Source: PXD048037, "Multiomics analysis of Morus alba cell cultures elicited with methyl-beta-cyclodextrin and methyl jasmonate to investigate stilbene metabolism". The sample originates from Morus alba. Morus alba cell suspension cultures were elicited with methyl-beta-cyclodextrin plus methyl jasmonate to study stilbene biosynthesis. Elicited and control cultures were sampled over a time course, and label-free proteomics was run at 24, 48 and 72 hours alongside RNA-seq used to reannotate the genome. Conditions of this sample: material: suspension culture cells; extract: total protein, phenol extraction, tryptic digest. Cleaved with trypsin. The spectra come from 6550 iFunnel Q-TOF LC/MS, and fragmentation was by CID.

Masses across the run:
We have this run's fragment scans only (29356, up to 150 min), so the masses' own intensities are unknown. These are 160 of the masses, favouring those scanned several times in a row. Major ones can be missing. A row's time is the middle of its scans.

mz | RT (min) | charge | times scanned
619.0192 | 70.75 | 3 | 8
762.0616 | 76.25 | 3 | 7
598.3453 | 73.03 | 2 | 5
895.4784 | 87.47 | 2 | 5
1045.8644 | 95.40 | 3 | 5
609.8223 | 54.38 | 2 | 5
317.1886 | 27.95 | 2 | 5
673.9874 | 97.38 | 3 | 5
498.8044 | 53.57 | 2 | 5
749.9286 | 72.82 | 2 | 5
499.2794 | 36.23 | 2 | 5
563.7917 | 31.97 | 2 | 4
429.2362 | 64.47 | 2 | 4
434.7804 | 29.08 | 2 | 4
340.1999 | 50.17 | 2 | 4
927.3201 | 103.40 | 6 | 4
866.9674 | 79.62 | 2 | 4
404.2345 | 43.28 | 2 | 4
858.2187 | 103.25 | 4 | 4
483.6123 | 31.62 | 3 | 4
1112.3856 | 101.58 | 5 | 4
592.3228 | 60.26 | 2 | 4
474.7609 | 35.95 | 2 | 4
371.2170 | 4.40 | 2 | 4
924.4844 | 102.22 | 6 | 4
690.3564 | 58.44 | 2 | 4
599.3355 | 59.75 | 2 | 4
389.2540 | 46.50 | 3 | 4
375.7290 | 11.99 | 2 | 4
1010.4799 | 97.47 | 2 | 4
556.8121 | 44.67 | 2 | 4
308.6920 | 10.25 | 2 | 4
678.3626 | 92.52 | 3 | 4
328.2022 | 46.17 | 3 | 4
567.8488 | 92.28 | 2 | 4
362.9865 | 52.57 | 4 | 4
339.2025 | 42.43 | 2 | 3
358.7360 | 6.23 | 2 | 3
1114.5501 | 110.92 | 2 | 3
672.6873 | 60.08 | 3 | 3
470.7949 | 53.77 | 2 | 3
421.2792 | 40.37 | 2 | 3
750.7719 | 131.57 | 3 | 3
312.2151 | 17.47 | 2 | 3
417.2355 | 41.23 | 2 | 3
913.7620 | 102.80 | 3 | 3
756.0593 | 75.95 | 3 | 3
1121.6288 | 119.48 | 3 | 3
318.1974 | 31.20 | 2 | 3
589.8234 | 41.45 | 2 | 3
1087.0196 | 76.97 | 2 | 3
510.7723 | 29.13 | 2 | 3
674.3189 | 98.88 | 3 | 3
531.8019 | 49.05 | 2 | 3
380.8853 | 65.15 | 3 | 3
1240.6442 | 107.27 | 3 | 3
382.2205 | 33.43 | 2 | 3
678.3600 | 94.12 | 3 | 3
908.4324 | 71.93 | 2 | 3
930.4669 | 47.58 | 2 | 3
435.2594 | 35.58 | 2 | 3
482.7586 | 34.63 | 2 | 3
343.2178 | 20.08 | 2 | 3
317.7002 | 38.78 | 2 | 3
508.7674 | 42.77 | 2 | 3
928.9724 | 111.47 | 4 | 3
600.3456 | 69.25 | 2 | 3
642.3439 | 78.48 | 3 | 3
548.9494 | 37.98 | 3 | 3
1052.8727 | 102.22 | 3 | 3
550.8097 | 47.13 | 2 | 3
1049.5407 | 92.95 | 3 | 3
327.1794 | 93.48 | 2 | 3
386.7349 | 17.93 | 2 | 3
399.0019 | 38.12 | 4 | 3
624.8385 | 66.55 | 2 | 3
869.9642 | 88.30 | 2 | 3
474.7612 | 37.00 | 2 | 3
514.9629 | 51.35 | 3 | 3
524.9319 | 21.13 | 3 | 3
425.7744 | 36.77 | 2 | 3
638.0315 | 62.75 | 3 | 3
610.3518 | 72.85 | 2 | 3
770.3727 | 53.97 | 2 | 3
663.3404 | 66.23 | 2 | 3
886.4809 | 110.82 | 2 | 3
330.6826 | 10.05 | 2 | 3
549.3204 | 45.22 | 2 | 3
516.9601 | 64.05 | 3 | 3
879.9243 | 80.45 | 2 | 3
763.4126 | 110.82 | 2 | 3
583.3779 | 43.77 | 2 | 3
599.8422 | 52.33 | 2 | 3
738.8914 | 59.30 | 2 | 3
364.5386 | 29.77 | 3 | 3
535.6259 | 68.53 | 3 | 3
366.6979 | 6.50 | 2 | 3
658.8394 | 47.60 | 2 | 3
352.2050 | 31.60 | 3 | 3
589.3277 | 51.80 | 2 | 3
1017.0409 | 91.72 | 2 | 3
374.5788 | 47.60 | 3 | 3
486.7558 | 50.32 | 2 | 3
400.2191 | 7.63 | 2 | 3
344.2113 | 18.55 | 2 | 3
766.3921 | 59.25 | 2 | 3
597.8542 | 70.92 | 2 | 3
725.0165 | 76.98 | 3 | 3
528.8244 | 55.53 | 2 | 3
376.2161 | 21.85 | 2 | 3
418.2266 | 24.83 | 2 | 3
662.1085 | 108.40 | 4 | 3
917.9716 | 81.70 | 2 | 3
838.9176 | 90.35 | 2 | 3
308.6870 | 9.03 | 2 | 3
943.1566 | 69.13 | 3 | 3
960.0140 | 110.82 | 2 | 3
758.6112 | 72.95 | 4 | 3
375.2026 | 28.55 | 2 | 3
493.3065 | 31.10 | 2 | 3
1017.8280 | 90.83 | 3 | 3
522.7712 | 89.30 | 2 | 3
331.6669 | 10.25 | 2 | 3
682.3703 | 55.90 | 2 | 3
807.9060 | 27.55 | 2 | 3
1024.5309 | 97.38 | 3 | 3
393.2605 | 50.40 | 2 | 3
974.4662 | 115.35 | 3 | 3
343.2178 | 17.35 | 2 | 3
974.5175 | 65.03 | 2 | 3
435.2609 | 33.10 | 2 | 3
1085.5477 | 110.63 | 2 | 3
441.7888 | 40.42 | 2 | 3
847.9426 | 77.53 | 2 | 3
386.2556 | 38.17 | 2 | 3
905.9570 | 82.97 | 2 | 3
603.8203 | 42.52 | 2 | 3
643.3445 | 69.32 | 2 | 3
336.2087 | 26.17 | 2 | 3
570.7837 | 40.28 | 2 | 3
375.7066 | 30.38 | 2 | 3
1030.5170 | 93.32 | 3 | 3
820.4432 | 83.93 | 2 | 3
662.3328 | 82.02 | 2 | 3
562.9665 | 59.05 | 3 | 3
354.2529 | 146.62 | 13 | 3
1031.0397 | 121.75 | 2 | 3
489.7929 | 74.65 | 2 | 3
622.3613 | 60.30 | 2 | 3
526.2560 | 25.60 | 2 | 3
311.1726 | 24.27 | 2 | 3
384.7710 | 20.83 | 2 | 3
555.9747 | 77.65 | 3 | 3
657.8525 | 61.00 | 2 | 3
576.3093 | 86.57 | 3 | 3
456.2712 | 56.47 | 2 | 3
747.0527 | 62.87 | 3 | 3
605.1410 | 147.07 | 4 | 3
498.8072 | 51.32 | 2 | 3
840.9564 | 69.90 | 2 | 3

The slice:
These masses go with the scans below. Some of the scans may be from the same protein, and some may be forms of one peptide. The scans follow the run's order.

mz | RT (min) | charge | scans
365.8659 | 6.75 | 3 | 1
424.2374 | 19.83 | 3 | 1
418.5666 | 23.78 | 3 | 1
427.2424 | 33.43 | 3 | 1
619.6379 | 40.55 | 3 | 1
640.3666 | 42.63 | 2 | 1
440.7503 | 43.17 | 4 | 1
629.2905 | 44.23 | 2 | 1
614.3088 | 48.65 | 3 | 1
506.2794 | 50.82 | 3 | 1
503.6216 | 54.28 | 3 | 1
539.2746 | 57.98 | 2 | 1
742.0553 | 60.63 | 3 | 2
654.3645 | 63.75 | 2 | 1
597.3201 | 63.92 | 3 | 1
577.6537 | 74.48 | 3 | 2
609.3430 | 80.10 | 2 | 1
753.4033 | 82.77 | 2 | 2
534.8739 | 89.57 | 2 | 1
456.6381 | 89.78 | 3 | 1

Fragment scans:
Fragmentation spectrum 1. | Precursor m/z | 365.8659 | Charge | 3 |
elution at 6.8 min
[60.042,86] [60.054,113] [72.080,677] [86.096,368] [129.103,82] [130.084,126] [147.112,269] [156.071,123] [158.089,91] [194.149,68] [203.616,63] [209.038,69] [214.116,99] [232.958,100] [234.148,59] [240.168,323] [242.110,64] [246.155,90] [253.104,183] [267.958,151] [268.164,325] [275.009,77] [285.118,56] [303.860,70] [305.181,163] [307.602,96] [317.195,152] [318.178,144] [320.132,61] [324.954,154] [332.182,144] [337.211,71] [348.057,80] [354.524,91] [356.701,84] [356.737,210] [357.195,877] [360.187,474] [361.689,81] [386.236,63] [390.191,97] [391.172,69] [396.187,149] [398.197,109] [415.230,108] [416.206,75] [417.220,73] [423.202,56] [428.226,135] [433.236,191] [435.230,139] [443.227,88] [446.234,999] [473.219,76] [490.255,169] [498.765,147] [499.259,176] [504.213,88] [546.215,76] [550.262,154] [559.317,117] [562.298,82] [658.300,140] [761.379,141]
Best match: VQHANIQASK
Assignment confidence: 0.90
Lower-ranked matches: none in contention
Marked peaks:
[60.042,86](?) [60.054,113](?) [72.080,677](V immonium) [86.096,368](L/I immonium) [129.103,82](y1-H2O) [130.084,126](?) [147.112,269](y1) [156.071,123](?) [158.089,91](?) [194.149,68](?) [203.616,63](?) [209.038,69](?) [214.116,99](?) [232.958,100](?) [234.148,59](?) [240.168,323](?) [242.110,64](?) [246.155,90](?) [253.104,183](?) [267.958,151](?) [268.164,325](?) [275.009,77](?) [285.118,56](?) [303.860,70](?) [305.181,163](y3) [307.602,96](?) [317.195,152](?) [318.178,144](?) [320.132,61](?) [324.954,154](?) [332.182,144](b6^2) [337.211,71](?) [348.057,80](?) [354.524,91](?) [356.701,84](?) [356.737,210](?) [357.195,877](y7-H2O^2) [360.187,474](p-NH3^3) [361.689,81](?) [386.236,63](?) [390.191,97](?) [391.172,69](?) [396.187,149](?) [398.197,109](?) [415.230,108](y4-H2O) [416.206,75](?) [417.220,73](?) [423.202,56](?) [428.226,135](?) [433.236,191](y4) [435.230,139](?) [443.227,88](?) [446.234,999](?) [473.219,76](?) [490.255,169](y9-NH3^2) [498.765,147](y9^2) [499.259,176](?) [504.213,88](?) [546.215,76](?) [550.262,154](?) [559.317,117](?) [562.298,82](?) [658.300,140](?) [761.379,141](?)

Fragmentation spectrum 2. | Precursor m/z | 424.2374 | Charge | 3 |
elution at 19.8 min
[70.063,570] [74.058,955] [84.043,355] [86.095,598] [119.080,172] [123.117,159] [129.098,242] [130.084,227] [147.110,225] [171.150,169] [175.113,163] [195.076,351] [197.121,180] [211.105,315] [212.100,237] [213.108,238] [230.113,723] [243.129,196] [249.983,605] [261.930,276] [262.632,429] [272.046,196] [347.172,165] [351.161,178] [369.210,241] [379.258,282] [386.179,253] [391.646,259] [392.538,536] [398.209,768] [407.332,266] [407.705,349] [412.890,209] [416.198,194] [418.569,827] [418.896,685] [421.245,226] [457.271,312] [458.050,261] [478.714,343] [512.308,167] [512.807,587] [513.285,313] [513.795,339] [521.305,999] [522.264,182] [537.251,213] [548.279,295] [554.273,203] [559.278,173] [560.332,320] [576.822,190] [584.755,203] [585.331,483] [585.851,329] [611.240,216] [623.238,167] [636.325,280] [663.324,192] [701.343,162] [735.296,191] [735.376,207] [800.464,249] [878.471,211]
Best match: TQQISARPIEK
Assignment confidence: 0.90
Lower-ranked matches: none in contention
Marked peaks:
[70.063,570](P immonium) [74.058,955](?) [84.043,355](E-H2O immonium) [86.095,598](L/I immonium) [119.080,172](?) [123.117,159](?) [129.098,242](?) [130.084,227](y1-NH3) [147.110,225](y1) [171.150,169](?) [175.113,163](?) [195.076,351](?) [197.121,180](?) [211.105,315](?) [212.100,237](b2-H2O) [213.108,238](?) [230.113,723](b2) [243.129,196](?) [249.983,605](?) [261.930,276](?) [262.632,429](?) [272.046,196](?) [347.172,165](?) [351.161,178](?) [369.210,241](?) [379.258,282](?) [386.179,253](?) [391.646,259](?) [392.538,536](?) [398.209,768](?) [407.332,266](?) [407.705,349](?) [412.890,209](?) [416.198,194](?) [418.569,827](p-NH3^3) [418.896,685](?) [421.245,226](?) [457.271,312](y8^2) [458.050,261](?) [478.714,343](?) [512.308,167](y9-H2O^2) [512.807,587](?) [513.285,313](?) [513.795,339](?) [521.305,999](y9^2) [522.264,182](?) [537.251,213](?) [548.279,295](?) [554.273,203](?) [559.278,173](?) [560.332,320](?) [576.822,190](y10-NH3^2) [584.755,203](?) [585.331,483](y10^2) [585.851,329](?) [611.240,216](?) [623.238,167](?) [636.325,280](?) [663.324,192](?) [701.343,162](?) [735.296,191](?) [735.376,207](?) [800.464,249](y7) [878.471,211](?)

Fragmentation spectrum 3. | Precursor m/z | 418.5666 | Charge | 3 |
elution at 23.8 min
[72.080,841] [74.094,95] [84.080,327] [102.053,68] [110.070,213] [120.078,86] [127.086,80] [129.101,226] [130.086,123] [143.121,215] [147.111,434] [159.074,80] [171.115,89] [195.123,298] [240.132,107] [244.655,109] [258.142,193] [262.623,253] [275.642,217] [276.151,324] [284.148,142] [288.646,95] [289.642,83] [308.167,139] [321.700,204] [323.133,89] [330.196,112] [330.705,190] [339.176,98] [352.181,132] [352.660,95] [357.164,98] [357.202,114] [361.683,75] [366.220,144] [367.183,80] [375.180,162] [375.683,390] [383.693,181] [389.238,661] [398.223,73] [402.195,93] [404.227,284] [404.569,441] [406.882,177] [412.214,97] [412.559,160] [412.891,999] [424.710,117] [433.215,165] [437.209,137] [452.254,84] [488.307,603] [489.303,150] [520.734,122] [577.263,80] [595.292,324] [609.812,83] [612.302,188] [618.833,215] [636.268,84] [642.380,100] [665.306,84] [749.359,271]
Best match: GLHESAK(+43.01)VIEK
Assignment confidence: 0.90
Lower-ranked matches: none in contention
Marked peaks:
[72.080,841](V immonium) [74.094,95](?) [84.080,327](K-NH3 immonium) [102.053,68](E immonium) [110.070,213](H immonium) [120.078,86](?) [127.086,80](?) [129.101,226](y1-H2O) [130.086,123](y1-NH3) [143.121,215](?) [147.111,434](y1) [159.074,80](int SA) [171.115,89](b2) [195.123,298](y3^2) [240.132,107](?) [244.655,109](y4^2) [258.142,193](y2-H2O) [262.623,253](b5^2) [275.642,217](?) [276.151,324](y2) [284.148,142](?) [288.646,95](?) [289.642,83](?) [308.167,139](b3) [321.700,204](y5-NH3^2) [323.133,89](?) [330.196,112](?) [330.705,190](?) [339.176,98](?) [352.181,132](?) [352.660,95](?) [357.164,98](?) [357.202,114](?) [361.683,75](?) [366.220,144](?) [367.183,80](?) [375.180,162](b7-NH3^2) [375.683,390](?) [383.693,181](b7^2) [389.238,661](y3) [398.223,73](?) [402.195,93](?) [404.227,284](?) [404.569,441](?) [406.882,177](?) [412.214,97](?) [412.559,160](p-H2O^3) [412.891,999](p-NH3^3) [424.710,117](b8-NH3^2) [433.215,165](?) [437.209,137](b4) [452.254,84](?) [488.307,603](y4) [489.303,150](?) [520.734,122](?) [577.263,80](b6-H2O) [595.292,324](b6) [609.812,83](?) [612.302,188](?) [618.833,215](?) [636.268,84](?) [642.380,100](y5-NH3) [665.306,84](?) [749.359,271](b7-NH3)

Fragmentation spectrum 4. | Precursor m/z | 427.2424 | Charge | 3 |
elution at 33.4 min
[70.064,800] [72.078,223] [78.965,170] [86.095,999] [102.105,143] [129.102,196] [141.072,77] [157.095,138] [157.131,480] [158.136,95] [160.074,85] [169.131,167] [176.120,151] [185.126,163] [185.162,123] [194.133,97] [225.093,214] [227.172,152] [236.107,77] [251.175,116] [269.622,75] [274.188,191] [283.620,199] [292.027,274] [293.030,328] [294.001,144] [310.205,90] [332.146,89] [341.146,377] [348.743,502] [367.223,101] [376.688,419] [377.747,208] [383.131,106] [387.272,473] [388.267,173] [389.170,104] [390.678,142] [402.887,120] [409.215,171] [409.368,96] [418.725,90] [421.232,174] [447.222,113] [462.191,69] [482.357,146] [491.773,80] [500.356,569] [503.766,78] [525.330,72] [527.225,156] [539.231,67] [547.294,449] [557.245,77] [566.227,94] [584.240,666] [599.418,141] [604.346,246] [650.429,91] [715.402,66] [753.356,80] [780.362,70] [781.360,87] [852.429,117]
Best match: SHAGSSGPVIIVR
Assignment confidence: 0.99
Lower-ranked matches: none in contention
Marked peaks:
[70.064,800](P immonium) [72.078,223](V immonium) [78.965,170](?) [86.095,999](L/I immonium) [102.105,143](?) [129.102,196](?) [141.072,77](?) [157.095,138](?) [157.131,480](?) [158.136,95](?) [160.074,85](?) [169.131,167](?) [176.120,151](?) [185.126,163](?) [185.162,123](?) [194.133,97](?) [225.093,214](?) [227.172,152](?) [236.107,77](?) [251.175,116](?) [269.622,75](?) [274.188,191](y2) [283.620,199](b7-H2O^2) [292.027,274](?) [293.030,328](?) [294.001,144](?) [310.205,90](?) [332.146,89](b8-H2O^2) [341.146,377](b8^2) [348.743,502](y6^2) [367.223,101](?) [376.688,419](?) [377.747,208](?) [383.131,106](?) [387.272,473](y3) [388.267,173](?) [389.170,104](?) [390.678,142](b9^2) [402.887,120](?) [409.215,171](?) [409.368,96](?) [418.725,90](?) [421.232,174](p-H2O^3) [447.222,113](b10^2) [462.191,69](?) [482.357,146](?) [491.773,80](?) [500.356,569](y4) [503.766,78](b11^2) [525.330,72](?) [527.225,156](b6) [539.231,67](?) [547.294,449](?) [557.245,77](?) [566.227,94](b7-H2O) [584.240,666](b7) [599.418,141](y5) [604.346,246](?) [650.429,91](?) [715.402,66](?) [753.356,80](?) [780.362,70](b9) [781.360,87](?) [852.429,117](?)

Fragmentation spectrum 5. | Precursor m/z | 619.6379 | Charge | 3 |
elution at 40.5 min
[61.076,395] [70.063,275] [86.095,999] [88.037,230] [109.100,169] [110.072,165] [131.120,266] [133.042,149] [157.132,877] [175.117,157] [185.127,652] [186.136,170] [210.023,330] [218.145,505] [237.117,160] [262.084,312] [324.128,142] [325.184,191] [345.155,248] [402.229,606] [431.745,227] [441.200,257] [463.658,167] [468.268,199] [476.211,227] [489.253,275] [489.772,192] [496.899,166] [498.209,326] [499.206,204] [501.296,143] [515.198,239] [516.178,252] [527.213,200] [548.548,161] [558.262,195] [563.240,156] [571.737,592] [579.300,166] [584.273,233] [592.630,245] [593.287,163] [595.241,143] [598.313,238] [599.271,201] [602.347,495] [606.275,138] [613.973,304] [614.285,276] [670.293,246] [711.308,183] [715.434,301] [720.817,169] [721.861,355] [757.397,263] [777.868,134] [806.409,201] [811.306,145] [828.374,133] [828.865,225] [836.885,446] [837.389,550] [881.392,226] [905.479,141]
Best match: ALC(+57.02)ADHNVNM(+15.99)LTVPSAK
Assignment confidence: 0.99
Lower-ranked matches: none in contention
Marked peaks:
[61.076,395](?) [70.063,275](P immonium) [86.095,999](L/I immonium) [88.037,230](?) [109.100,169](?) [110.072,165](H immonium) [131.120,266](?) [133.042,149](C(cam) immonium) [157.132,877](a2) [175.117,157](?) [185.127,652](b2) [186.136,170](?) [210.023,330](?) [218.145,505](y2) [237.117,160](?) [262.084,312](int NM(+15.99)) [324.128,142](int ADH) [325.184,191](?) [345.155,248](b3) [402.229,606](y4) [431.745,227](y8^2) [441.200,257](b8^2) [463.658,167](?) [468.268,199](?) [476.211,227](int NM(+15.99)LT) [489.253,275](?) [489.772,192](?) [496.899,166](?) [498.209,326](b9^2) [499.206,204](?) [501.296,143](y5) [515.198,239](?) [516.178,252](?) [527.213,200](?) [548.548,161](?) [558.262,195](y15^3) [563.240,156](?) [571.737,592](b10^2) [579.300,166](?) [584.273,233](?) [592.630,245](?) [593.287,163](?) [595.241,143](?) [598.313,238](?) [599.271,201](?) [602.347,495](y6) [606.275,138](?) [613.973,304](p-NH3^3) [614.285,276](?) [670.293,246](b12-NH3^2) [711.308,183](?) [715.434,301](y7) [720.817,169](?) [721.861,355](?) [757.397,263](?) [777.868,134](?) [806.409,201](?) [811.306,145](?) [828.374,133](y15-NH3^2) [828.865,225](?) [836.885,446](y15^2) [837.389,550](y15^2 iso1) [881.392,226](b8) [905.479,141](?)

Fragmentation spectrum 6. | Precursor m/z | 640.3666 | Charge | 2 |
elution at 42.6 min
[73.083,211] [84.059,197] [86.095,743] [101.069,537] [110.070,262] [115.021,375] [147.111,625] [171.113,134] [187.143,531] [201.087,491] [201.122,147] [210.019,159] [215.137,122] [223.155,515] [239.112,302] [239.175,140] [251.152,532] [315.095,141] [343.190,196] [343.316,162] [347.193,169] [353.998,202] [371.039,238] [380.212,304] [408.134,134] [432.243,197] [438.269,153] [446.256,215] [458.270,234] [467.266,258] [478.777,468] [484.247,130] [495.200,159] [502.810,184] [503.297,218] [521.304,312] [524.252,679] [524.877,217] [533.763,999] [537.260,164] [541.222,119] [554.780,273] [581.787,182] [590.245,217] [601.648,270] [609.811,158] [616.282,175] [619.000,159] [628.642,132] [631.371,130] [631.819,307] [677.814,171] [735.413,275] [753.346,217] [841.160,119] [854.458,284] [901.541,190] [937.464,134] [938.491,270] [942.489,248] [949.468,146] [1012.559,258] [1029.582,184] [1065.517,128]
Best match: HIQQLLTVAEK
Assignment confidence: 0.90
Lower-ranked matches: none in contention
Marked peaks:
[73.083,211](?) [84.059,197](?) [86.095,743](L/I immonium) [101.069,537](Q immonium) [110.070,262](H immonium) [115.021,375](?) [147.111,625](y1) [171.113,134](?) [187.143,531](?) [201.087,491](?) [201.122,147](?) [210.019,159](?) [215.137,122](?) [223.155,515](a2) [239.112,302](?) [239.175,140](?) [251.152,532](b2) [315.095,141](?) [343.190,196](?) [343.316,162](?) [347.193,169](y3) [353.998,202](?) [371.039,238](?) [380.212,304](?) [408.134,134](?) [432.243,197](?) [438.269,153](?) [446.256,215](y4) [458.270,234](b8-H2O^2) [467.266,258](?) [478.777,468](?) [484.247,130](?) [495.200,159](?) [502.810,184](?) [503.297,218](?) [521.304,312](?) [524.252,679](?) [524.877,217](?) [533.763,999](?) [537.260,164](?) [541.222,119](?) [554.780,273](?) [581.787,182](?) [590.245,217](?) [601.648,270](?) [609.811,158](?) [616.282,175](?) [619.000,159](?) [628.642,132](?) [631.371,130](p-H2O^2) [631.819,307](?) [677.814,171](?) [735.413,275](?) [753.346,217](?) [841.160,119](?) [854.458,284](?) [901.541,190](y8) [937.464,134](?) [938.491,270](?) [942.489,248](?) [949.468,146](?) [1012.559,258](y9-NH3) [1029.582,184](y9) [1065.517,128](?)

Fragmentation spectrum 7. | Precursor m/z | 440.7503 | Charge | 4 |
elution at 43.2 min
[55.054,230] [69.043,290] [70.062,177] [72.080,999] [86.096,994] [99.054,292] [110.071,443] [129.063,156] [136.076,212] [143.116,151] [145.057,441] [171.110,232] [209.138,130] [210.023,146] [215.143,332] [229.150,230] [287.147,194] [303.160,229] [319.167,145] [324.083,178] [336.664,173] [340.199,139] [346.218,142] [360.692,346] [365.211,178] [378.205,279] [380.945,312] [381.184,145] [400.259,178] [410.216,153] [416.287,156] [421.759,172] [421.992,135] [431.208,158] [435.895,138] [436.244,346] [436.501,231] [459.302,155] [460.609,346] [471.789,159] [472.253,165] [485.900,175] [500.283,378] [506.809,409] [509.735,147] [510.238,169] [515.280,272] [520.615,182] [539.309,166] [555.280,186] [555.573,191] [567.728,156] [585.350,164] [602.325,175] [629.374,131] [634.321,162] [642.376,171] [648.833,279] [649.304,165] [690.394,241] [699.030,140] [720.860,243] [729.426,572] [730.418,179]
Best match: GSVHPNGVAVITLDRPK
Assignment confidence: 0.90
Lower-ranked matches: none in contention
Marked peaks:
[55.054,230](?) [69.043,290](?) [70.062,177](P immonium) [72.080,999](V immonium) [86.096,994](L/I immonium) [99.054,292](?) [110.071,443](H immonium) [129.063,156](?) [136.076,212](?) [143.116,151](?) [145.057,441](?) [171.110,232](?) [209.138,130](?) [210.023,146](?) [215.143,332](?) [229.150,230](?) [287.147,194](?) [303.160,229](?) [319.167,145](?) [324.083,178](?) [336.664,173](?) [340.199,139](?) [346.218,142](?) [360.692,346](?) [365.211,178](y6^2) [378.205,279](?) [380.945,312](?) [381.184,145](b4) [400.259,178](?) [410.216,153](b9^2) [416.287,156](?) [421.759,172](y7^2) [421.992,135](?) [431.208,158](?) [435.895,138](?) [436.244,346](p-H2O^4) [436.501,231](p-NH3^4) [459.302,155](?) [460.609,346](y13^3) [471.789,159](?) [472.253,165](?) [485.900,175](?) [500.283,378](?) [506.809,409](y9^2) [509.735,147](?) [510.238,169](?) [515.280,272](?) [520.615,182](?) [539.309,166](y15^3) [555.280,186](?) [555.573,191](?) [567.728,156](?) [585.350,164](?) [602.325,175](?) [629.374,131](?) [634.321,162](?) [642.376,171](?) [648.833,279](?) [649.304,165](b7) [690.394,241](y13^2) [699.030,140](?) [720.860,243](?) [729.426,572](y6) [730.418,179](?)

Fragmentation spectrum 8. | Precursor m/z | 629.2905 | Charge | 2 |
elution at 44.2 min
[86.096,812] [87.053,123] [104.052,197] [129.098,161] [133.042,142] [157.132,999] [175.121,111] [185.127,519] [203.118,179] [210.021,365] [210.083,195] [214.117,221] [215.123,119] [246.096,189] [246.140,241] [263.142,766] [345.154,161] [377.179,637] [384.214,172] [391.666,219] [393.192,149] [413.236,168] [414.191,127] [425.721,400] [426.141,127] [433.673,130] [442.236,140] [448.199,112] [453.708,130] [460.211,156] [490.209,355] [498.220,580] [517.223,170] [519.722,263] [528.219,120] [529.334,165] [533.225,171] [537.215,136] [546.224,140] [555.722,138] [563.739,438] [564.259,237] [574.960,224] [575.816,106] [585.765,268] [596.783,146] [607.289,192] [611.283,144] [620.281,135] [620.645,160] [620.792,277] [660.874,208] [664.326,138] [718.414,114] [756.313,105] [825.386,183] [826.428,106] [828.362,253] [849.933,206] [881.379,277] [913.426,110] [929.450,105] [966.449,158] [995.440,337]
Relative to scan 5, this peptide measures about 599.33 Da lighter. Shared peaks include that scan's b2, b3, b8 and b9^2.
Best match: ALC(+57.02)ADHNVNML
Assignment confidence: 0.95
Lower-ranked matches: none in contention
Marked peaks:
[86.096,812](L/I immonium) [87.053,123](?) [104.052,197](M immonium) [129.098,161](?) [133.042,142](C(cam) immonium) [157.132,999](a2) [175.121,111](?) [185.127,519](b2) [203.118,179](?) [210.021,365](?) [210.083,195](?) [214.117,221](int NV) [215.123,119](?) [246.096,189](?) [246.140,241](?) [263.142,766](y2) [345.154,161](b3) [377.179,637](y3) [384.214,172](?) [391.666,219](b7^2) [393.192,149](?) [413.236,168](?) [414.191,127](?) [425.721,400](?) [426.141,127](?) [433.673,130](?) [442.236,140](?) [448.199,112](y8-H2O^2) [453.708,130](?) [460.211,156](?) [490.209,355](?) [498.220,580](b9^2) [517.223,170](?) [519.722,263](?) [528.219,120](y9-H2O^2) [529.334,165](?) [533.225,171](?) [537.215,136](?) [546.224,140](?) [555.722,138](?) [563.739,438](b10^2) [564.259,237](?) [574.960,224](?) [575.816,106](?) [585.765,268](?) [596.783,146](?) [607.289,192](?) [611.283,144](?) [620.281,135](p-H2O^2) [620.645,160](?) [620.792,277](?) [660.874,208](?) [664.326,138](?) [718.414,114](?) [756.313,105](?) [825.386,183](?) [826.428,106](?) [828.362,253](?) [849.933,206](?) [881.379,277](b8) [913.426,110](y8) [929.450,105](?) [966.449,158](?) [995.440,337](b9)

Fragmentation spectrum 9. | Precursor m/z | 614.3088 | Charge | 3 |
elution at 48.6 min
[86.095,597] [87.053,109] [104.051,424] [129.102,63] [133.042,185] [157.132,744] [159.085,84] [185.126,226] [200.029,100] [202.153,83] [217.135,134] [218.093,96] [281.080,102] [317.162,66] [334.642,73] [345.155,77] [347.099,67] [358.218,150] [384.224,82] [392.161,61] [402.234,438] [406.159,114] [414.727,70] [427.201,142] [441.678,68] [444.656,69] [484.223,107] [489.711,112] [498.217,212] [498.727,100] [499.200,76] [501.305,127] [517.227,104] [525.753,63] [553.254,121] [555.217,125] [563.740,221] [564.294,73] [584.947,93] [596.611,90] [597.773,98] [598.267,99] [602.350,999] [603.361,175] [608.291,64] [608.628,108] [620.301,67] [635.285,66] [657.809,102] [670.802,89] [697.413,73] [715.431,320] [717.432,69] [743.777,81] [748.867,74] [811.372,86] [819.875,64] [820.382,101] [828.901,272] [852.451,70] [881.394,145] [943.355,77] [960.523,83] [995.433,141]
Relative to scan 5, this peptide measures about 15.99 Da lighter. Shared peaks include that scan's b2, b3, b8, b9^2, y4, y5, y6 and y7. Shifted by that mass, divided by the ion's charge: that scan's b10^2 to 563.740, y15^2 to 828.901.
Best match: ALC(+57.02)ADHNVNMLTVPSAK
Assignment confidence: 0.99
Lower-ranked matches: none in contention
Marked peaks:
[86.095,597](L/I immonium) [87.053,109](?) [104.051,424](M immonium) [129.102,63](y1-H2O) [133.042,185](C(cam) immonium) [157.132,744](a2) [159.085,84](?) [185.126,226](b2) [200.029,100](?) [202.153,83](?) [217.135,134](?) [218.093,96](?) [281.080,102](?) [317.162,66](a3) [334.642,73](b6^2) [345.155,77](b3) [347.099,67](int C(+57.02)AD) [358.218,150](y7^2) [384.224,82](y4-H2O) [392.161,61](?) [402.234,438](y4) [406.159,114](?) [414.727,70](?) [427.201,142](?) [441.678,68](?) [444.656,69](?) [484.223,107](?) [489.711,112](b9-NH3^2) [498.217,212](b9^2) [498.727,100](?) [499.200,76](?) [501.305,127](y5) [517.227,104](?) [525.753,63](?) [553.254,121](?) [555.217,125](?) [563.740,221](b10^2) [564.294,73](?) [584.947,93](?) [596.611,90](?) [597.773,98](?) [598.267,99](?) [602.350,999](y6) [603.361,175](?) [608.291,64](p-H2O^3) [608.628,108](p-NH3^3) [620.301,67](?) [635.285,66](?) [657.809,102](?) [670.802,89](b12^2) [697.413,73](y7-H2O) [715.431,320](y7) [717.432,69](?) [743.777,81](?) [748.867,74](y14^2) [811.372,86](?) [819.875,64](y15-H2O^2) [820.382,101](y15-NH3^2) [828.901,272](y15^2) [852.451,70](?) [881.394,145](b8) [943.355,77](?) [960.523,83](y9) [995.433,141](b9)

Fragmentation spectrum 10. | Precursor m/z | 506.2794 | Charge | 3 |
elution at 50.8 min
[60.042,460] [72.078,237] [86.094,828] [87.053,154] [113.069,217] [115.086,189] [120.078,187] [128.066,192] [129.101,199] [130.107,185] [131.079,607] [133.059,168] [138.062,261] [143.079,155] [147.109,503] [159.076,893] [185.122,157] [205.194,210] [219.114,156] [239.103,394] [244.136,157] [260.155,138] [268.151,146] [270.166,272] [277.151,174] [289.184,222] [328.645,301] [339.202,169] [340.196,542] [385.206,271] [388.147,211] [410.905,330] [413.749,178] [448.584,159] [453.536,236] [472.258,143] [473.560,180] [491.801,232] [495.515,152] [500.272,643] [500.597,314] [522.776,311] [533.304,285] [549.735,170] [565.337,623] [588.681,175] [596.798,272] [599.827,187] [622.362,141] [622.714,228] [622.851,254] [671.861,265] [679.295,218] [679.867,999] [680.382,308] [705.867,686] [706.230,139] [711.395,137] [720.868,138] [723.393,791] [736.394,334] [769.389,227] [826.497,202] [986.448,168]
Best match: ASNDFRPILVDAAK
Assignment confidence: 0.90
Lower-ranked matches: none in contention
Marked peaks:
[60.042,460](?) [72.078,237](V immonium) [86.094,828](L/I immonium) [87.053,154](?) [113.069,217](?) [115.086,189](?) [120.078,187](F immonium) [128.066,192](?) [129.101,199](y1-H2O) [130.107,185](?) [131.079,607](a2) [133.059,168](?) [138.062,261](?) [143.079,155](?) [147.109,503](?) [159.076,893](b2) [185.122,157](?) [205.194,210](?) [219.114,156](?) [239.103,394](?) [244.136,157](?) [260.155,138](?) [268.151,146](?) [270.166,272](?) [277.151,174](?) [289.184,222](y3) [328.645,301](?) [339.202,169](?) [340.196,542](?) [385.206,271](?) [388.147,211](b4) [410.905,330](?) [413.749,178](y8^2) [448.584,159](?) [453.536,236](?) [472.258,143](?) [473.560,180](?) [491.801,232](y9^2) [495.515,152](?) [500.272,643](p-H2O^3) [500.597,314](p-NH3^3) [522.776,311](?) [533.304,285](?) [549.735,170](?) [565.337,623](y10^2) [588.681,175](?) [596.798,272](?) [599.827,187](?) [622.362,141](?) [622.714,228](?) [622.851,254](y11^2) [671.861,265](?) [679.295,218](?) [679.867,999](y12^2) [680.382,308](?) [705.867,686](?) [706.230,139](?) [711.395,137](?) [720.868,138](?) [723.393,791](y13^2) [736.394,334](?) [769.389,227](?) [826.497,202](y8) [986.448,168](?)

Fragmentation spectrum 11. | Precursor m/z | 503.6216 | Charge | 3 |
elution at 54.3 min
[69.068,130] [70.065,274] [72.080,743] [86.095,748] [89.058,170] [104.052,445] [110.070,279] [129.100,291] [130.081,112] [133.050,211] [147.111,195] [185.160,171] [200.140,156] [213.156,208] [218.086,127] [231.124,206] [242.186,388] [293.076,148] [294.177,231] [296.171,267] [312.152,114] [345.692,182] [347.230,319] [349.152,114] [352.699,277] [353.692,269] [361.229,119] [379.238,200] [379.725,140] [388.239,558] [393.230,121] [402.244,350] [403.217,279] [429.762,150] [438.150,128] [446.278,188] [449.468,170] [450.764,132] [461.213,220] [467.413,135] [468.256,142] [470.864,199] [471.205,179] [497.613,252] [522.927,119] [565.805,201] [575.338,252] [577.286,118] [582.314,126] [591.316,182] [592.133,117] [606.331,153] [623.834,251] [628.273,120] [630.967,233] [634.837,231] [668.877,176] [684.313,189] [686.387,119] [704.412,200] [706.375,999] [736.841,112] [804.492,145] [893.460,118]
Best match: LKHPDLVMDLTVK
Assignment confidence: 0.99
Lower-ranked matches: none in contention
Marked peaks:
[69.068,130](?) [70.065,274](P immonium) [72.080,743](V immonium) [86.095,748](L/I immonium) [89.058,170](?) [104.052,445](M immonium) [110.070,279](H immonium) [129.100,291](y1-H2O) [130.081,112](?) [133.050,211](?) [147.111,195](y1) [185.160,171](?) [200.140,156](?) [213.156,208](?) [218.086,127](?) [231.124,206](?) [242.186,388](b2) [293.076,148](?) [294.177,231](?) [296.171,267](b5^2) [312.152,114](?) [345.692,182](?) [347.230,319](y3) [349.152,114](?) [352.699,277](?) [353.692,269](y6^2) [361.229,119](b3-H2O) [379.238,200](b3) [379.725,140](?) [388.239,558](?) [393.230,121](b7-H2O^2) [402.244,350](b7^2) [403.217,279](?) [429.762,150](?) [438.150,128](?) [446.278,188](?) [449.468,170](?) [450.764,132](y8-H2O^2) [461.213,220](?) [467.413,135](?) [468.256,142](?) [470.864,199](?) [471.205,179](?) [497.613,252](p-H2O^3) [522.927,119](?) [565.805,201](y10^2) [575.338,252](y5) [577.286,118](?) [582.314,126](?) [591.316,182](b5) [592.133,117](?) [606.331,153](?) [623.834,251](b11-NH3^2) [628.273,120](?) [630.967,233](?) [634.837,231](?) [668.877,176](?) [684.313,189](?) [686.387,119](b6-H2O) [704.412,200](b6) [706.375,999](y6) [736.841,112](?) [804.492,145](?) [893.460,118](?)

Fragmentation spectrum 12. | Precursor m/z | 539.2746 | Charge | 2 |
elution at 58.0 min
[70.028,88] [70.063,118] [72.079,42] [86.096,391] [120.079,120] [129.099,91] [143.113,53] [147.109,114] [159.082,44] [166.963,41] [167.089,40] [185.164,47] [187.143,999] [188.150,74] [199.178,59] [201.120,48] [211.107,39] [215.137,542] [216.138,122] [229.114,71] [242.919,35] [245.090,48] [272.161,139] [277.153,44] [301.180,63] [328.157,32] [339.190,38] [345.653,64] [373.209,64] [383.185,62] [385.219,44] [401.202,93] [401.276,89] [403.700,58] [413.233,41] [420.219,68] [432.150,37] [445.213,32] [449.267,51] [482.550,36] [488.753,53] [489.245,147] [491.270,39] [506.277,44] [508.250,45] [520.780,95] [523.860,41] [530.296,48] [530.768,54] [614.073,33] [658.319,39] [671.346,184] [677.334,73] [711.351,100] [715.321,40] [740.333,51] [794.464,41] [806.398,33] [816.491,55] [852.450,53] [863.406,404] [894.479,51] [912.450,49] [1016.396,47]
Best match: TLGEWAGLCK
Assignment confidence: 0.99
Lower-ranked matches: none in contention
Marked peaks:
[70.028,88](?) [70.063,118](?) [72.079,42](?) [86.096,391](L/I immonium) [120.079,120](?) [129.099,91](?) [143.113,53](?) [147.109,114](?) [159.082,44](?) [166.963,41](?) [167.089,40](?) [185.164,47](?) [187.143,999](a2) [188.150,74](?) [199.178,59](?) [201.120,48](?) [211.107,39](?) [215.137,542](b2) [216.138,122](?) [229.114,71](?) [242.919,35](?) [245.090,48](?) [272.161,139](b3) [277.153,44](?) [301.180,63](?) [328.157,32](?) [339.190,38](?) [345.653,64](?) [373.209,64](a4) [383.185,62](b4-H2O) [385.219,44](?) [401.202,93](b4) [401.276,89](?) [403.700,58](y7^2) [413.233,41](?) [420.219,68](y4) [432.150,37](?) [445.213,32](?) [449.267,51](?) [482.550,36](?) [488.753,53](y9^2) [489.245,147](?) [491.270,39](y5) [506.277,44](?) [508.250,45](?) [520.780,95](?) [523.860,41](?) [530.296,48](?) [530.768,54](p-NH3^2) [614.073,33](?) [658.319,39](b6) [671.346,184](?) [677.334,73](y6) [711.351,100](?) [715.321,40](?) [740.333,51](?) [794.464,41](?) [806.398,33](y7) [816.491,55](?) [852.450,53](?) [863.406,404](y8) [894.479,51](?) [912.450,49](?) [1016.396,47](?)

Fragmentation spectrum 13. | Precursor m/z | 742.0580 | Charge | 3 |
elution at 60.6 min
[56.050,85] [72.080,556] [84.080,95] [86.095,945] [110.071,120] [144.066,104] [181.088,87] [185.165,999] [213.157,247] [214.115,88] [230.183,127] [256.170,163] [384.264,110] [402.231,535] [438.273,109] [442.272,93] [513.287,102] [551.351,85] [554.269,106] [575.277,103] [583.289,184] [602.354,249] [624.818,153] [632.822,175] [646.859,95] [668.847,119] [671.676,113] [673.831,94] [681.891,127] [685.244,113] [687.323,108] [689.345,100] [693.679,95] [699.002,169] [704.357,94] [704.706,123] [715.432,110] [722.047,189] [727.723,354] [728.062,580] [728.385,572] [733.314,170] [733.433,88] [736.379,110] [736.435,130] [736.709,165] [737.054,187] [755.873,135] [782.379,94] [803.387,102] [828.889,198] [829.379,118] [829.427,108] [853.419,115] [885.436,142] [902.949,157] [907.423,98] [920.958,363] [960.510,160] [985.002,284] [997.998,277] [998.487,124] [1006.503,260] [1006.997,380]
Best match: LVK(+43.01)ALC(+57.02)ADHNVNMLTVPSAK
Assignment confidence: 0.40
Lower-ranked matches: something unlisted 0.60
Marked peaks:
[56.050,85](?) [72.080,556](V immonium) [84.080,95](K-NH3 immonium) [86.095,945](L/I immonium) [110.071,120](H immonium) [144.066,104](?) [181.088,87](?) [185.165,999](a2) [213.157,247](b2) [214.115,88](?) [230.183,127](?) [256.170,163](?) [384.264,110](b3) [402.231,535](y4) [438.273,109](b4-NH3) [442.272,93](?) [513.287,102](?) [551.351,85](b5-NH3) [554.269,106](?) [575.277,103](?) [583.289,184](b10^2) [602.354,249](y6) [624.818,153](?) [632.822,175](b11^2) [646.859,95](?) [668.847,119](?) [671.676,113](?) [673.831,94](?) [681.891,127](?) [685.244,113](?) [687.323,108](?) [689.345,100](?) [693.679,95](?) [699.002,169](?) [704.357,94](y13-H2O^2) [704.706,123](?) [715.432,110](y7) [722.047,189](?) [727.723,354](?) [728.062,580](?) [728.385,572](?) [733.314,170](?) [733.433,88](?) [736.379,110](p-NH3^3) [736.435,130](?) [736.709,165](p-NH3^3 iso1) [737.054,187](?) [755.873,135](?) [782.379,94](?) [803.387,102](b14-NH3^2) [828.889,198](y15^2) [829.379,118](?) [829.427,108](?) [853.419,115](b15-H2O^2) [885.436,142](y16^2) [902.949,157](b16-H2O^2) [907.423,98](?) [920.958,363](y17^2) [960.510,160](y9) [985.002,284](?) [997.998,277](y18-NH3^2) [998.487,124](?) [1006.503,260](y18^2) [1006.997,380](y18^2 iso1)

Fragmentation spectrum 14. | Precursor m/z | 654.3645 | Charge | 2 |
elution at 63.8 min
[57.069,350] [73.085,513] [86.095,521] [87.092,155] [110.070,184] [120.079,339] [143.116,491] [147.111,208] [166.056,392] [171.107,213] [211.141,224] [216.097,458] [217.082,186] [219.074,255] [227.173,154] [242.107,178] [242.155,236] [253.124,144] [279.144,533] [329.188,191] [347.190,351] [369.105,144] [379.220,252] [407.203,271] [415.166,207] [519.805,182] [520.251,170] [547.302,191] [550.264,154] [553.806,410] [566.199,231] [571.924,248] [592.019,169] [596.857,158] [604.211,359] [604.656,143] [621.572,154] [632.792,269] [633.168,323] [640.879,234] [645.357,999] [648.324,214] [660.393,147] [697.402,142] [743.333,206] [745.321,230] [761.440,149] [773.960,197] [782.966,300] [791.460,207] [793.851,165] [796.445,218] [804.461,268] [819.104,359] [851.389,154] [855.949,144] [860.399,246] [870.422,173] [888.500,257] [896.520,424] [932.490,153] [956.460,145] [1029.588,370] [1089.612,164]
Relative to scan 6, the neutral mass is about 28.00 Da heavier. Shared peaks include that scan's y1, y3 and y9. Moved by the same mass: scan 6's b2 to 279.144.
Best match: (+27.99)-HIQQLLTVAEK
Assignment confidence: 0.75
Lower-ranked matches: something unlisted 0.25
Marked peaks:
[57.069,350](?) [73.085,513](?) [86.095,521](L/I immonium) [87.092,155](?) [110.070,184](H immonium) [120.079,339](?) [143.116,491](?) [147.111,208](y1) [166.056,392](?) [171.107,213](?) [211.141,224](?) [216.097,458](?) [217.082,186](?) [219.074,255](?) [227.173,154](?) [242.107,178](?) [242.155,236](?) [253.124,144](?) [279.144,533](b2) [329.188,191](y3-H2O) [347.190,351](y3) [369.105,144](?) [379.220,252](?) [407.203,271](b3) [415.166,207](?) [519.805,182](?) [520.251,170](?) [547.302,191](y5) [550.264,154](?) [553.806,410](?) [566.199,231](?) [571.924,248](?) [592.019,169](?) [596.857,158](?) [604.211,359](?) [604.656,143](?) [621.572,154](?) [632.792,269](?) [633.168,323](?) [640.879,234](?) [645.357,999](p-H2O^2) [648.324,214](?) [660.393,147](y6) [697.402,142](?) [743.333,206](?) [745.321,230](?) [761.440,149](b6) [773.960,197](?) [782.966,300](?) [791.460,207](?) [793.851,165](?) [796.445,218](?) [804.461,268](?) [819.104,359](?) [851.389,154](?) [855.949,144](?) [860.399,246](?) [870.422,173](?) [888.500,257](?) [896.520,424](?) [932.490,153](?) [956.460,145](?) [1029.588,370](y9) [1089.612,164](?)

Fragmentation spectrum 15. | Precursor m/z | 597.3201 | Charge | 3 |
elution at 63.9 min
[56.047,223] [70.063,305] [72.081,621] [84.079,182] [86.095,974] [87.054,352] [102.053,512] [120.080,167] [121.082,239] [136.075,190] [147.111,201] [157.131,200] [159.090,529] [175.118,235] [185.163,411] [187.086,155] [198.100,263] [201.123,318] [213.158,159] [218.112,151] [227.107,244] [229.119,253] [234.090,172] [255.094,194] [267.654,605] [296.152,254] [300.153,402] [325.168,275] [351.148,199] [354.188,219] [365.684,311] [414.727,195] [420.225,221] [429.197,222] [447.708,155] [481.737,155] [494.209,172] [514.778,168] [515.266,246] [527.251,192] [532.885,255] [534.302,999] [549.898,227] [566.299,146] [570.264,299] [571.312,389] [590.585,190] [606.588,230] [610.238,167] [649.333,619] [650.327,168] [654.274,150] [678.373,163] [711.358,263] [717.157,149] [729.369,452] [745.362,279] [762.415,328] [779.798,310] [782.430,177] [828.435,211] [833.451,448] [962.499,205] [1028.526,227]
Best match: EKIDTAAVEALDPYVR
Assignment confidence: 0.90
Lower-ranked matches: none in contention
Marked peaks:
[56.047,223](?) [70.063,305](P immonium) [72.081,621](V immonium) [84.079,182](?) [86.095,974](L/I immonium) [87.054,352](?) [102.053,512](a1) [120.080,167](?) [121.082,239](?) [136.075,190](Y immonium) [147.111,201](?) [157.131,200](?) [159.090,529](?) [175.118,235](y1) [185.163,411](?) [187.086,155](?) [198.100,263](?) [201.123,318](int ID-CO) [213.158,159](?) [218.112,151](?) [227.107,244](?) [229.119,253](int ID) [234.090,172](?) [255.094,194](?) [267.654,605](y4^2) [296.152,254](?) [300.153,402](int AVE) [325.168,275](y5^2) [351.148,199](?) [354.188,219](?) [365.684,311](?) [414.727,195](b8^2) [420.225,221](y3-NH3) [429.197,222](int EALD) [447.708,155](?) [481.737,155](?) [494.209,172](?) [514.778,168](?) [515.266,246](?) [527.251,192](?) [532.885,255](?) [534.302,999](y4) [549.898,227](?) [566.299,146](?) [570.264,299](?) [571.312,389](b11^2) [590.585,190](?) [606.588,230](?) [610.238,167](?) [649.333,619](y5) [650.327,168](?) [654.274,150](?) [678.373,163](?) [711.358,263](b7-H2O) [717.157,149](?) [729.369,452](b7) [745.362,279](?) [762.415,328](y6) [779.798,310](?) [782.430,177](?) [828.435,211](b8) [833.451,448](y7) [962.499,205](y8) [1028.526,227](b10)

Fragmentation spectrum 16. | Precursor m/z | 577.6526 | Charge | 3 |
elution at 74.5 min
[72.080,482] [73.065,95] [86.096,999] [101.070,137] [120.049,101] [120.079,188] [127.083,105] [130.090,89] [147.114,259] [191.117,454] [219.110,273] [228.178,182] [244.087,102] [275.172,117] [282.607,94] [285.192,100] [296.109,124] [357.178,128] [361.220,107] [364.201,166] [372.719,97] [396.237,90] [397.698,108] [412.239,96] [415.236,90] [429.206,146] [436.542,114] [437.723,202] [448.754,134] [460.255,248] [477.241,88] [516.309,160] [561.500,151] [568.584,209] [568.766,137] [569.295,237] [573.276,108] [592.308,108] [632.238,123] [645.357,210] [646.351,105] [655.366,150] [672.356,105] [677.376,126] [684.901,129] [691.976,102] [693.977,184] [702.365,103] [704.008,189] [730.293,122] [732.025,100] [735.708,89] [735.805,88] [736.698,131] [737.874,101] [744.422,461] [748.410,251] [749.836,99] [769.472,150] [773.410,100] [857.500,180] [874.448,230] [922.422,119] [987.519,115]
Best match: ENIEKLM(+15.99)LQAKELR
Assignment confidence: 0.50
Lower-ranked matches: something unlisted 0.50
Marked peaks:
[72.080,482](?) [73.065,95](?) [86.096,999](L/I immonium) [101.070,137](Q immonium) [120.049,101](?) [120.079,188](?) [127.083,105](?) [130.090,89](?) [147.114,259](?) [191.117,454](?) [219.110,273](?) [228.178,182](?) [244.087,102](?) [275.172,117](?) [282.607,94](?) [285.192,100](?) [296.109,124](?) [357.178,128](b3) [361.220,107](?) [364.201,166](b6^2) [372.719,97](y6^2) [396.237,90](?) [397.698,108](?) [412.239,96](?) [415.236,90](?) [429.206,146](b7-NH3^2) [436.542,114](?) [437.723,202](b7^2) [448.754,134](?) [460.255,248](?) [477.241,88](?) [516.309,160](?) [561.500,151](?) [568.584,209](?) [568.766,137](?) [569.295,237](?) [573.276,108](?) [592.308,108](?) [632.238,123](?) [645.357,210](?) [646.351,105](?) [655.366,150](?) [672.356,105](?) [677.376,126](?) [684.901,129](?) [691.976,102](?) [693.977,184](?) [702.365,103](?) [704.008,189](?) [730.293,122](?) [732.025,100](?) [735.708,89](?) [735.805,88](?) [736.698,131](?) [737.874,101](?) [744.422,461](y6) [748.410,251](?) [749.836,99](?) [769.472,150](?) [773.410,100](?) [857.500,180](?) [874.448,230](b7) [922.422,119](?) [987.519,115](b8)

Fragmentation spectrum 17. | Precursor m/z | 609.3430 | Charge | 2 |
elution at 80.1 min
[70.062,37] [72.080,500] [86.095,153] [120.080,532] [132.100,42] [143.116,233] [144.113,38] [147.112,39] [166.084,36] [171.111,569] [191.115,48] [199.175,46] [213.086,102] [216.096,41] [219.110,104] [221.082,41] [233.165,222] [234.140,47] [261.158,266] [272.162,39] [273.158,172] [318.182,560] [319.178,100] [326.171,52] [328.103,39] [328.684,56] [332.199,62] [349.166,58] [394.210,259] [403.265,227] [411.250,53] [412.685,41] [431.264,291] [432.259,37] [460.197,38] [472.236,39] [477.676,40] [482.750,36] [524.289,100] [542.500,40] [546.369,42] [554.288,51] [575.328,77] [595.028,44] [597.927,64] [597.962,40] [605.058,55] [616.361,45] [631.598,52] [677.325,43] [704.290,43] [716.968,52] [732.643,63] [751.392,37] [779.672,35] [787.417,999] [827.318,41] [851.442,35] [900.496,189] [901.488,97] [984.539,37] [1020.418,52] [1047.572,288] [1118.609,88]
Best match: VAFLPDILDSK
Assignment confidence: 0.99
Lower-ranked matches: none in contention
Marked peaks:
[70.062,37](P immonium) [72.080,500](V immonium) [86.095,153](L/I immonium) [120.080,532](F immonium) [132.100,42](?) [143.116,233](a2) [144.113,38](?) [147.112,39](y1) [166.084,36](?) [171.111,569](b2) [191.115,48](?) [199.175,46](?) [213.086,102](int PD) [216.096,41](?) [219.110,104](int AF) [221.082,41](?) [233.165,222](int FL-CO) [234.140,47](y2) [261.158,266](int FL) [272.162,39](?) [273.158,172](?) [318.182,560](b3) [319.178,100](?) [326.171,52](int LPD) [328.103,39](?) [328.684,56](?) [332.199,62](?) [349.166,58](y3) [394.210,259](y7^2) [403.265,227](?) [411.250,53](?) [412.685,41](?) [431.264,291](b4) [432.259,37](?) [460.197,38](?) [472.236,39](?) [477.676,40](?) [482.750,36](?) [524.289,100](y9^2) [542.500,40](?) [546.369,42](?) [554.288,51](?) [575.328,77](?) [595.028,44](?) [597.927,64](?) [597.962,40](?) [605.058,55](?) [616.361,45](?) [631.598,52](?) [677.325,43](?) [704.290,43](?) [716.968,52](?) [732.643,63](?) [751.392,37](?) [779.672,35](?) [787.417,999](y7) [827.318,41](?) [851.442,35](?) [900.496,189](y8) [901.488,97](?) [984.539,37](b9) [1020.418,52](?) [1047.572,288](y9) [1118.609,88](y10)

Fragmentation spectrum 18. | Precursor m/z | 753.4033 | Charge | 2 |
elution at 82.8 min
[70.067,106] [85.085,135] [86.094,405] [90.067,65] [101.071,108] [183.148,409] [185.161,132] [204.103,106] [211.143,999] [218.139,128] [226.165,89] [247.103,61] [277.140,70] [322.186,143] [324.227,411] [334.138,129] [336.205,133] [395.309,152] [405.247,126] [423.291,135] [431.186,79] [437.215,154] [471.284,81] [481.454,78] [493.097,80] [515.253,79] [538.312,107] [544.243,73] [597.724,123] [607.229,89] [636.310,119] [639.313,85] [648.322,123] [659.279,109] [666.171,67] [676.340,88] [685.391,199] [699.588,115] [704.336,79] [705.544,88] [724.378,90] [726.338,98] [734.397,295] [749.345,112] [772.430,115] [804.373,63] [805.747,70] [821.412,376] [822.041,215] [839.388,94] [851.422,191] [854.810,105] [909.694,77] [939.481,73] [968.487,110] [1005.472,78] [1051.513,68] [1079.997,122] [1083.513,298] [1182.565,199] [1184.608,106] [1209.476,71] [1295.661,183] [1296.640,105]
Best match: PIIVDFSPVTDFR
Assignment confidence: 0.99
Lower-ranked matches: none in contention
Marked peaks:
[70.067,106](P immonium) [85.085,135](?) [86.094,405](L/I immonium) [90.067,65](?) [101.071,108](?) [183.148,409](a2) [185.161,132](?) [204.103,106](?) [211.143,999](b2) [218.139,128](?) [226.165,89](?) [247.103,61](?) [277.140,70](?) [322.186,143](y2) [324.227,411](b3) [334.138,129](?) [336.205,133](?) [395.309,152](?) [405.247,126](?) [423.291,135](b4) [431.186,79](?) [437.215,154](y3) [471.284,81](?) [481.454,78](?) [493.097,80](?) [515.253,79](?) [538.312,107](?) [544.243,73](?) [597.724,123](?) [607.229,89](?) [636.310,119](?) [639.313,85](?) [648.322,123](y11^2) [659.279,109](?) [666.171,67](?) [676.340,88](?) [685.391,199](b6) [699.588,115](?) [704.336,79](?) [705.544,88](?) [724.378,90](?) [726.338,98](?) [734.397,295](y6) [749.345,112](?) [772.430,115](b7) [804.373,63](y7-NH3) [805.747,70](?) [821.412,376](y7) [822.041,215](?) [839.388,94](?) [851.422,191](?) [854.810,105](?) [909.694,77](?) [939.481,73](?) [968.487,110](y8) [1005.472,78](?) [1051.513,68](?) [1079.997,122](?) [1083.513,298](y9) [1182.565,199](y10) [1184.608,106](b11) [1209.476,71](?) [1295.661,183](y11) [1296.640,105](?)

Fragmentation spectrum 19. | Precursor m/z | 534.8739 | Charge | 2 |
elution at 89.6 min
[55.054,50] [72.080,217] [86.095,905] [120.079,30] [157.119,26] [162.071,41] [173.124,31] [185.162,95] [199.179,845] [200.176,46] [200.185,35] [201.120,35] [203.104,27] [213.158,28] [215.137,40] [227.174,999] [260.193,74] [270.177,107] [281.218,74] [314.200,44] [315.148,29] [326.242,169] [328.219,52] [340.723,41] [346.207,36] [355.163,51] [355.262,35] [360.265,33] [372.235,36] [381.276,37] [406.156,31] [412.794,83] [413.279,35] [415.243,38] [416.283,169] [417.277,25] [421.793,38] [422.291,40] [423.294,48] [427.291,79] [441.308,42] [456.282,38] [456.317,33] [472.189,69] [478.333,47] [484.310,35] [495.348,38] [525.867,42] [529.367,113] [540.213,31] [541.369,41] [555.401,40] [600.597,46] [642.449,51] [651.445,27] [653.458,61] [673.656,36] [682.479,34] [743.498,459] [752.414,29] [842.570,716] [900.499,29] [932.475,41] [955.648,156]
Best match: ILVTLLGVLK
Assignment confidence: 0.50
Lower-ranked matches: ILVTLIGVLK 0.50
Marked peaks (first sequence):
[55.054,50](?) [72.080,217](V immonium) [86.095,905](L/I immonium) [120.079,30](?) [157.119,26](?) [162.071,41](?) [173.124,31](?) [185.162,95](int LV-CO) [199.179,845](a2) [200.176,46](?) [200.185,35](a2 iso1) [201.120,35](int VT) [203.104,27](?) [213.158,28](int LV) [215.137,40](int TL) [227.174,999](b2) [260.193,74](y2) [270.177,107](?) [281.218,74](?) [314.200,44](?) [315.148,29](?) [326.242,169](b3) [328.219,52](int TLL) [340.723,41](?) [346.207,36](?) [355.163,51](?) [355.262,35](?) [360.265,33](?) [372.235,36](?) [381.276,37](?) [406.156,31](?) [412.794,83](?) [413.279,35](y8-NH3^2) [415.243,38](?) [416.283,169](y4) [417.277,25](?) [421.793,38](y8^2) [422.291,40](y8^2 iso1) [423.294,48](?) [427.291,79](b4) [441.308,42](?) [456.282,38](?) [456.317,33](?) [472.189,69](?) [478.333,47](y9^2) [484.310,35](?) [495.348,38](?) [525.867,42](p-H2O^2) [529.367,113](y5) [540.213,31](?) [541.369,41](?) [555.401,40](?) [600.597,46](?) [642.449,51](y6) [651.445,27](?) [653.458,61](b6) [673.656,36](?) [682.479,34](?) [743.498,459](y7) [752.414,29](?) [842.570,716](y8) [900.499,29](?) [932.475,41](?) [955.648,156](y9)

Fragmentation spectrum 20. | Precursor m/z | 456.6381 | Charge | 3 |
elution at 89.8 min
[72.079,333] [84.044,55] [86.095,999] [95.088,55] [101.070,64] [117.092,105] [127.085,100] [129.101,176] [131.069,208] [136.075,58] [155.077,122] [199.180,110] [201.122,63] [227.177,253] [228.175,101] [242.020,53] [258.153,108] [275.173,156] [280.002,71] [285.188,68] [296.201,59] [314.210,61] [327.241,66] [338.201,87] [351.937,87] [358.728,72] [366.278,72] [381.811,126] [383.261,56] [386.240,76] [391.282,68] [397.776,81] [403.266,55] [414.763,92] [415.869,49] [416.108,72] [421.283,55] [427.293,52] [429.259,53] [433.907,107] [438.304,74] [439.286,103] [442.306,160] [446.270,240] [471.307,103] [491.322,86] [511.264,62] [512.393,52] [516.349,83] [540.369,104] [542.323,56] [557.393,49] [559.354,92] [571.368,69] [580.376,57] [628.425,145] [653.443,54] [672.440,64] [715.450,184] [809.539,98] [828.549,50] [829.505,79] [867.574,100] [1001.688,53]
Best match: ILVTLLGVLK(+43.01)QK
Assignment confidence: 0.40
Lower-ranked matches: ILVTLIGVLK(+43.01)QK 0.40; something unlisted 0.20
Marked peaks (first sequence):
[72.079,333](V immonium) [84.044,55](Q-NH3 immonium) [86.095,999](L/I immonium) [95.088,55](?) [101.070,64](Q immonium) [117.092,105](?) [127.085,100](?) [129.101,176](y1-H2O) [131.069,208](?) [136.075,58](?) [155.077,122](?) [199.180,110](a2) [201.122,63](int VT) [227.177,253](b2) [228.175,101](?) [242.020,53](?) [258.153,108](?) [275.173,156](y2) [280.002,71](?) [285.188,68](int LK(+43.01)) [296.201,59](?) [314.210,61](?) [327.241,66](?) [338.201,87](?) [351.937,87](?) [358.728,72](?) [366.278,72](?) [381.811,126](?) [383.261,56](int LLGV) [386.240,76](?) [391.282,68](?) [397.776,81](?) [403.266,55](?) [414.763,92](y7^2) [415.869,49](?) [416.108,72](?) [421.283,55](?) [427.293,52](b4) [429.259,53](?) [433.907,107](?) [438.304,74](?) [439.286,103](?) [442.306,160](?) [446.270,240](y3) [471.307,103](y8^2) [491.322,86](?) [511.264,62](?) [512.393,52](?) [516.349,83](?) [540.369,104](b5) [542.323,56](y4-NH3) [557.393,49](?) [559.354,92](y4) [571.368,69](y10^2) [580.376,57](?) [628.425,145](?) [653.443,54](?) [672.440,64](?) [715.450,184](y6) [809.539,98](b8) [828.549,50](?) [829.505,79](?) [867.574,100](?) [1001.688,53](?)

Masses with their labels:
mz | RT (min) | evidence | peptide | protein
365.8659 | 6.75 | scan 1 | VQHANIQASK | T-complex protein 1 subunit gamma (W9RFH2)
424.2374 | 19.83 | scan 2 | TQQISARPIEK | Putative 26S proteasome non-ATPase regulatory subunit 7 (W9R630)
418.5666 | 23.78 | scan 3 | GLHESAK(+43.01)VIEK | 40S ribosomal protein S12 (W9R0I8)
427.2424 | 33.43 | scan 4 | SHAGSSGPVIIVR | C2H2-type domain-containing protein (W9QUS4)
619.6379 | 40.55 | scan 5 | ALC(+57.02)ADHNVNM(+15.99)LTVPSAK | 40S ribosomal protein S12 (W9R0I8)
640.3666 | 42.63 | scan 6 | HIQQLLTVAEK | protein disulfide-isomerase (W9SCL0)
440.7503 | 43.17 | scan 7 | GSVHPNGVAVITLDRPK | 3-hydroxyisobutyryl-CoA hydrolase (W9QGV5)
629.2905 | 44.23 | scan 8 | ALC(+57.02)ADHNVNML | 40S ribosomal protein S12 (W9R0I8)
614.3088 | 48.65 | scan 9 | ALC(+57.02)ADHNVNMLTVPSAK | 40S ribosomal protein S12 (W9R0I8)
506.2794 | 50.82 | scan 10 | ASNDFRPILVDAAK | 26S proteasome non-ATPase regulatory subunit 10 (W9RCP0)
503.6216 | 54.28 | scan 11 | LKHPDLVMDLTVK | C2H2-type domain-containing protein (W9QUS4)
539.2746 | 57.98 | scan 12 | TLGEWAGLCK | 40S ribosomal protein S12 (W9R0I8)
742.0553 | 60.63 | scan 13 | LVK(+43.01)ALC(+57.02)ADHNVNMLTVPSAK (only a guess) | 40S ribosomal protein S12 (W9R0I8), if the peptide is right
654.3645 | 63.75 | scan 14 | (+27.99)-HIQQLLTVAEK (uncertain) | protein disulfide-isomerase (W9SCL0), if the peptide is right
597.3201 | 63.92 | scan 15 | EKIDTAAVEALDPYVR | C2H2-type domain-containing protein (W9QUS4)
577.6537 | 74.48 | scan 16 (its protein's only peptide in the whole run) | ENIEKLM(+15.99)LQAKELR (uncertain) | PROP1-like PPR domain-containing protein (W9RCX1), if the peptide is right (rests on one peptide)
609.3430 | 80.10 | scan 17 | VAFLPDILDSK | protein disulfide-isomerase (W9SCL0)
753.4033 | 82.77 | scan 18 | PIIVDFSPVTDFR | Splicing factor U2af small subunit B (W9R317)
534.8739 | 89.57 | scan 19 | ILVTLLGVLK (I or L uncertain) | AACT1
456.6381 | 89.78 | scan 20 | ILVTLLGVLK(+43.01)QK (I or L uncertain) | AACT1

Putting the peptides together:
- Scans 3, 5, 8, 9 and 12: 4 peptides of 40S ribosomal protein S12 (L484_013506, W9R0I8, Morus notabilis). These scans cover residues 44-54 and 77-103 of its 141 residues. Scan 13 may belong here too.
- Scans 4, 11 and 15: 3 peptides of C2H2-type domain-containing protein (L484_022506, W9QUS4, Morus notabilis). These scans cover residues 388-400, 485-500 and 534-546 of its 746 residues.
- Scans 6 and 17: 2 peptides of protein disulfide-isomerase (L484_009835, W9SCL0, Morus notabilis). These scans cover residues 296-306 and 313-323 of its 439 residues. Scan 14 may belong here too.
- Scans 19 and 20: 2 peptides of Acetyl-CoA acetyltransferase 1 (AACT1, A0A1D8KVU8, Morus alba). These scans cover residues 368-379 of its 403 residues.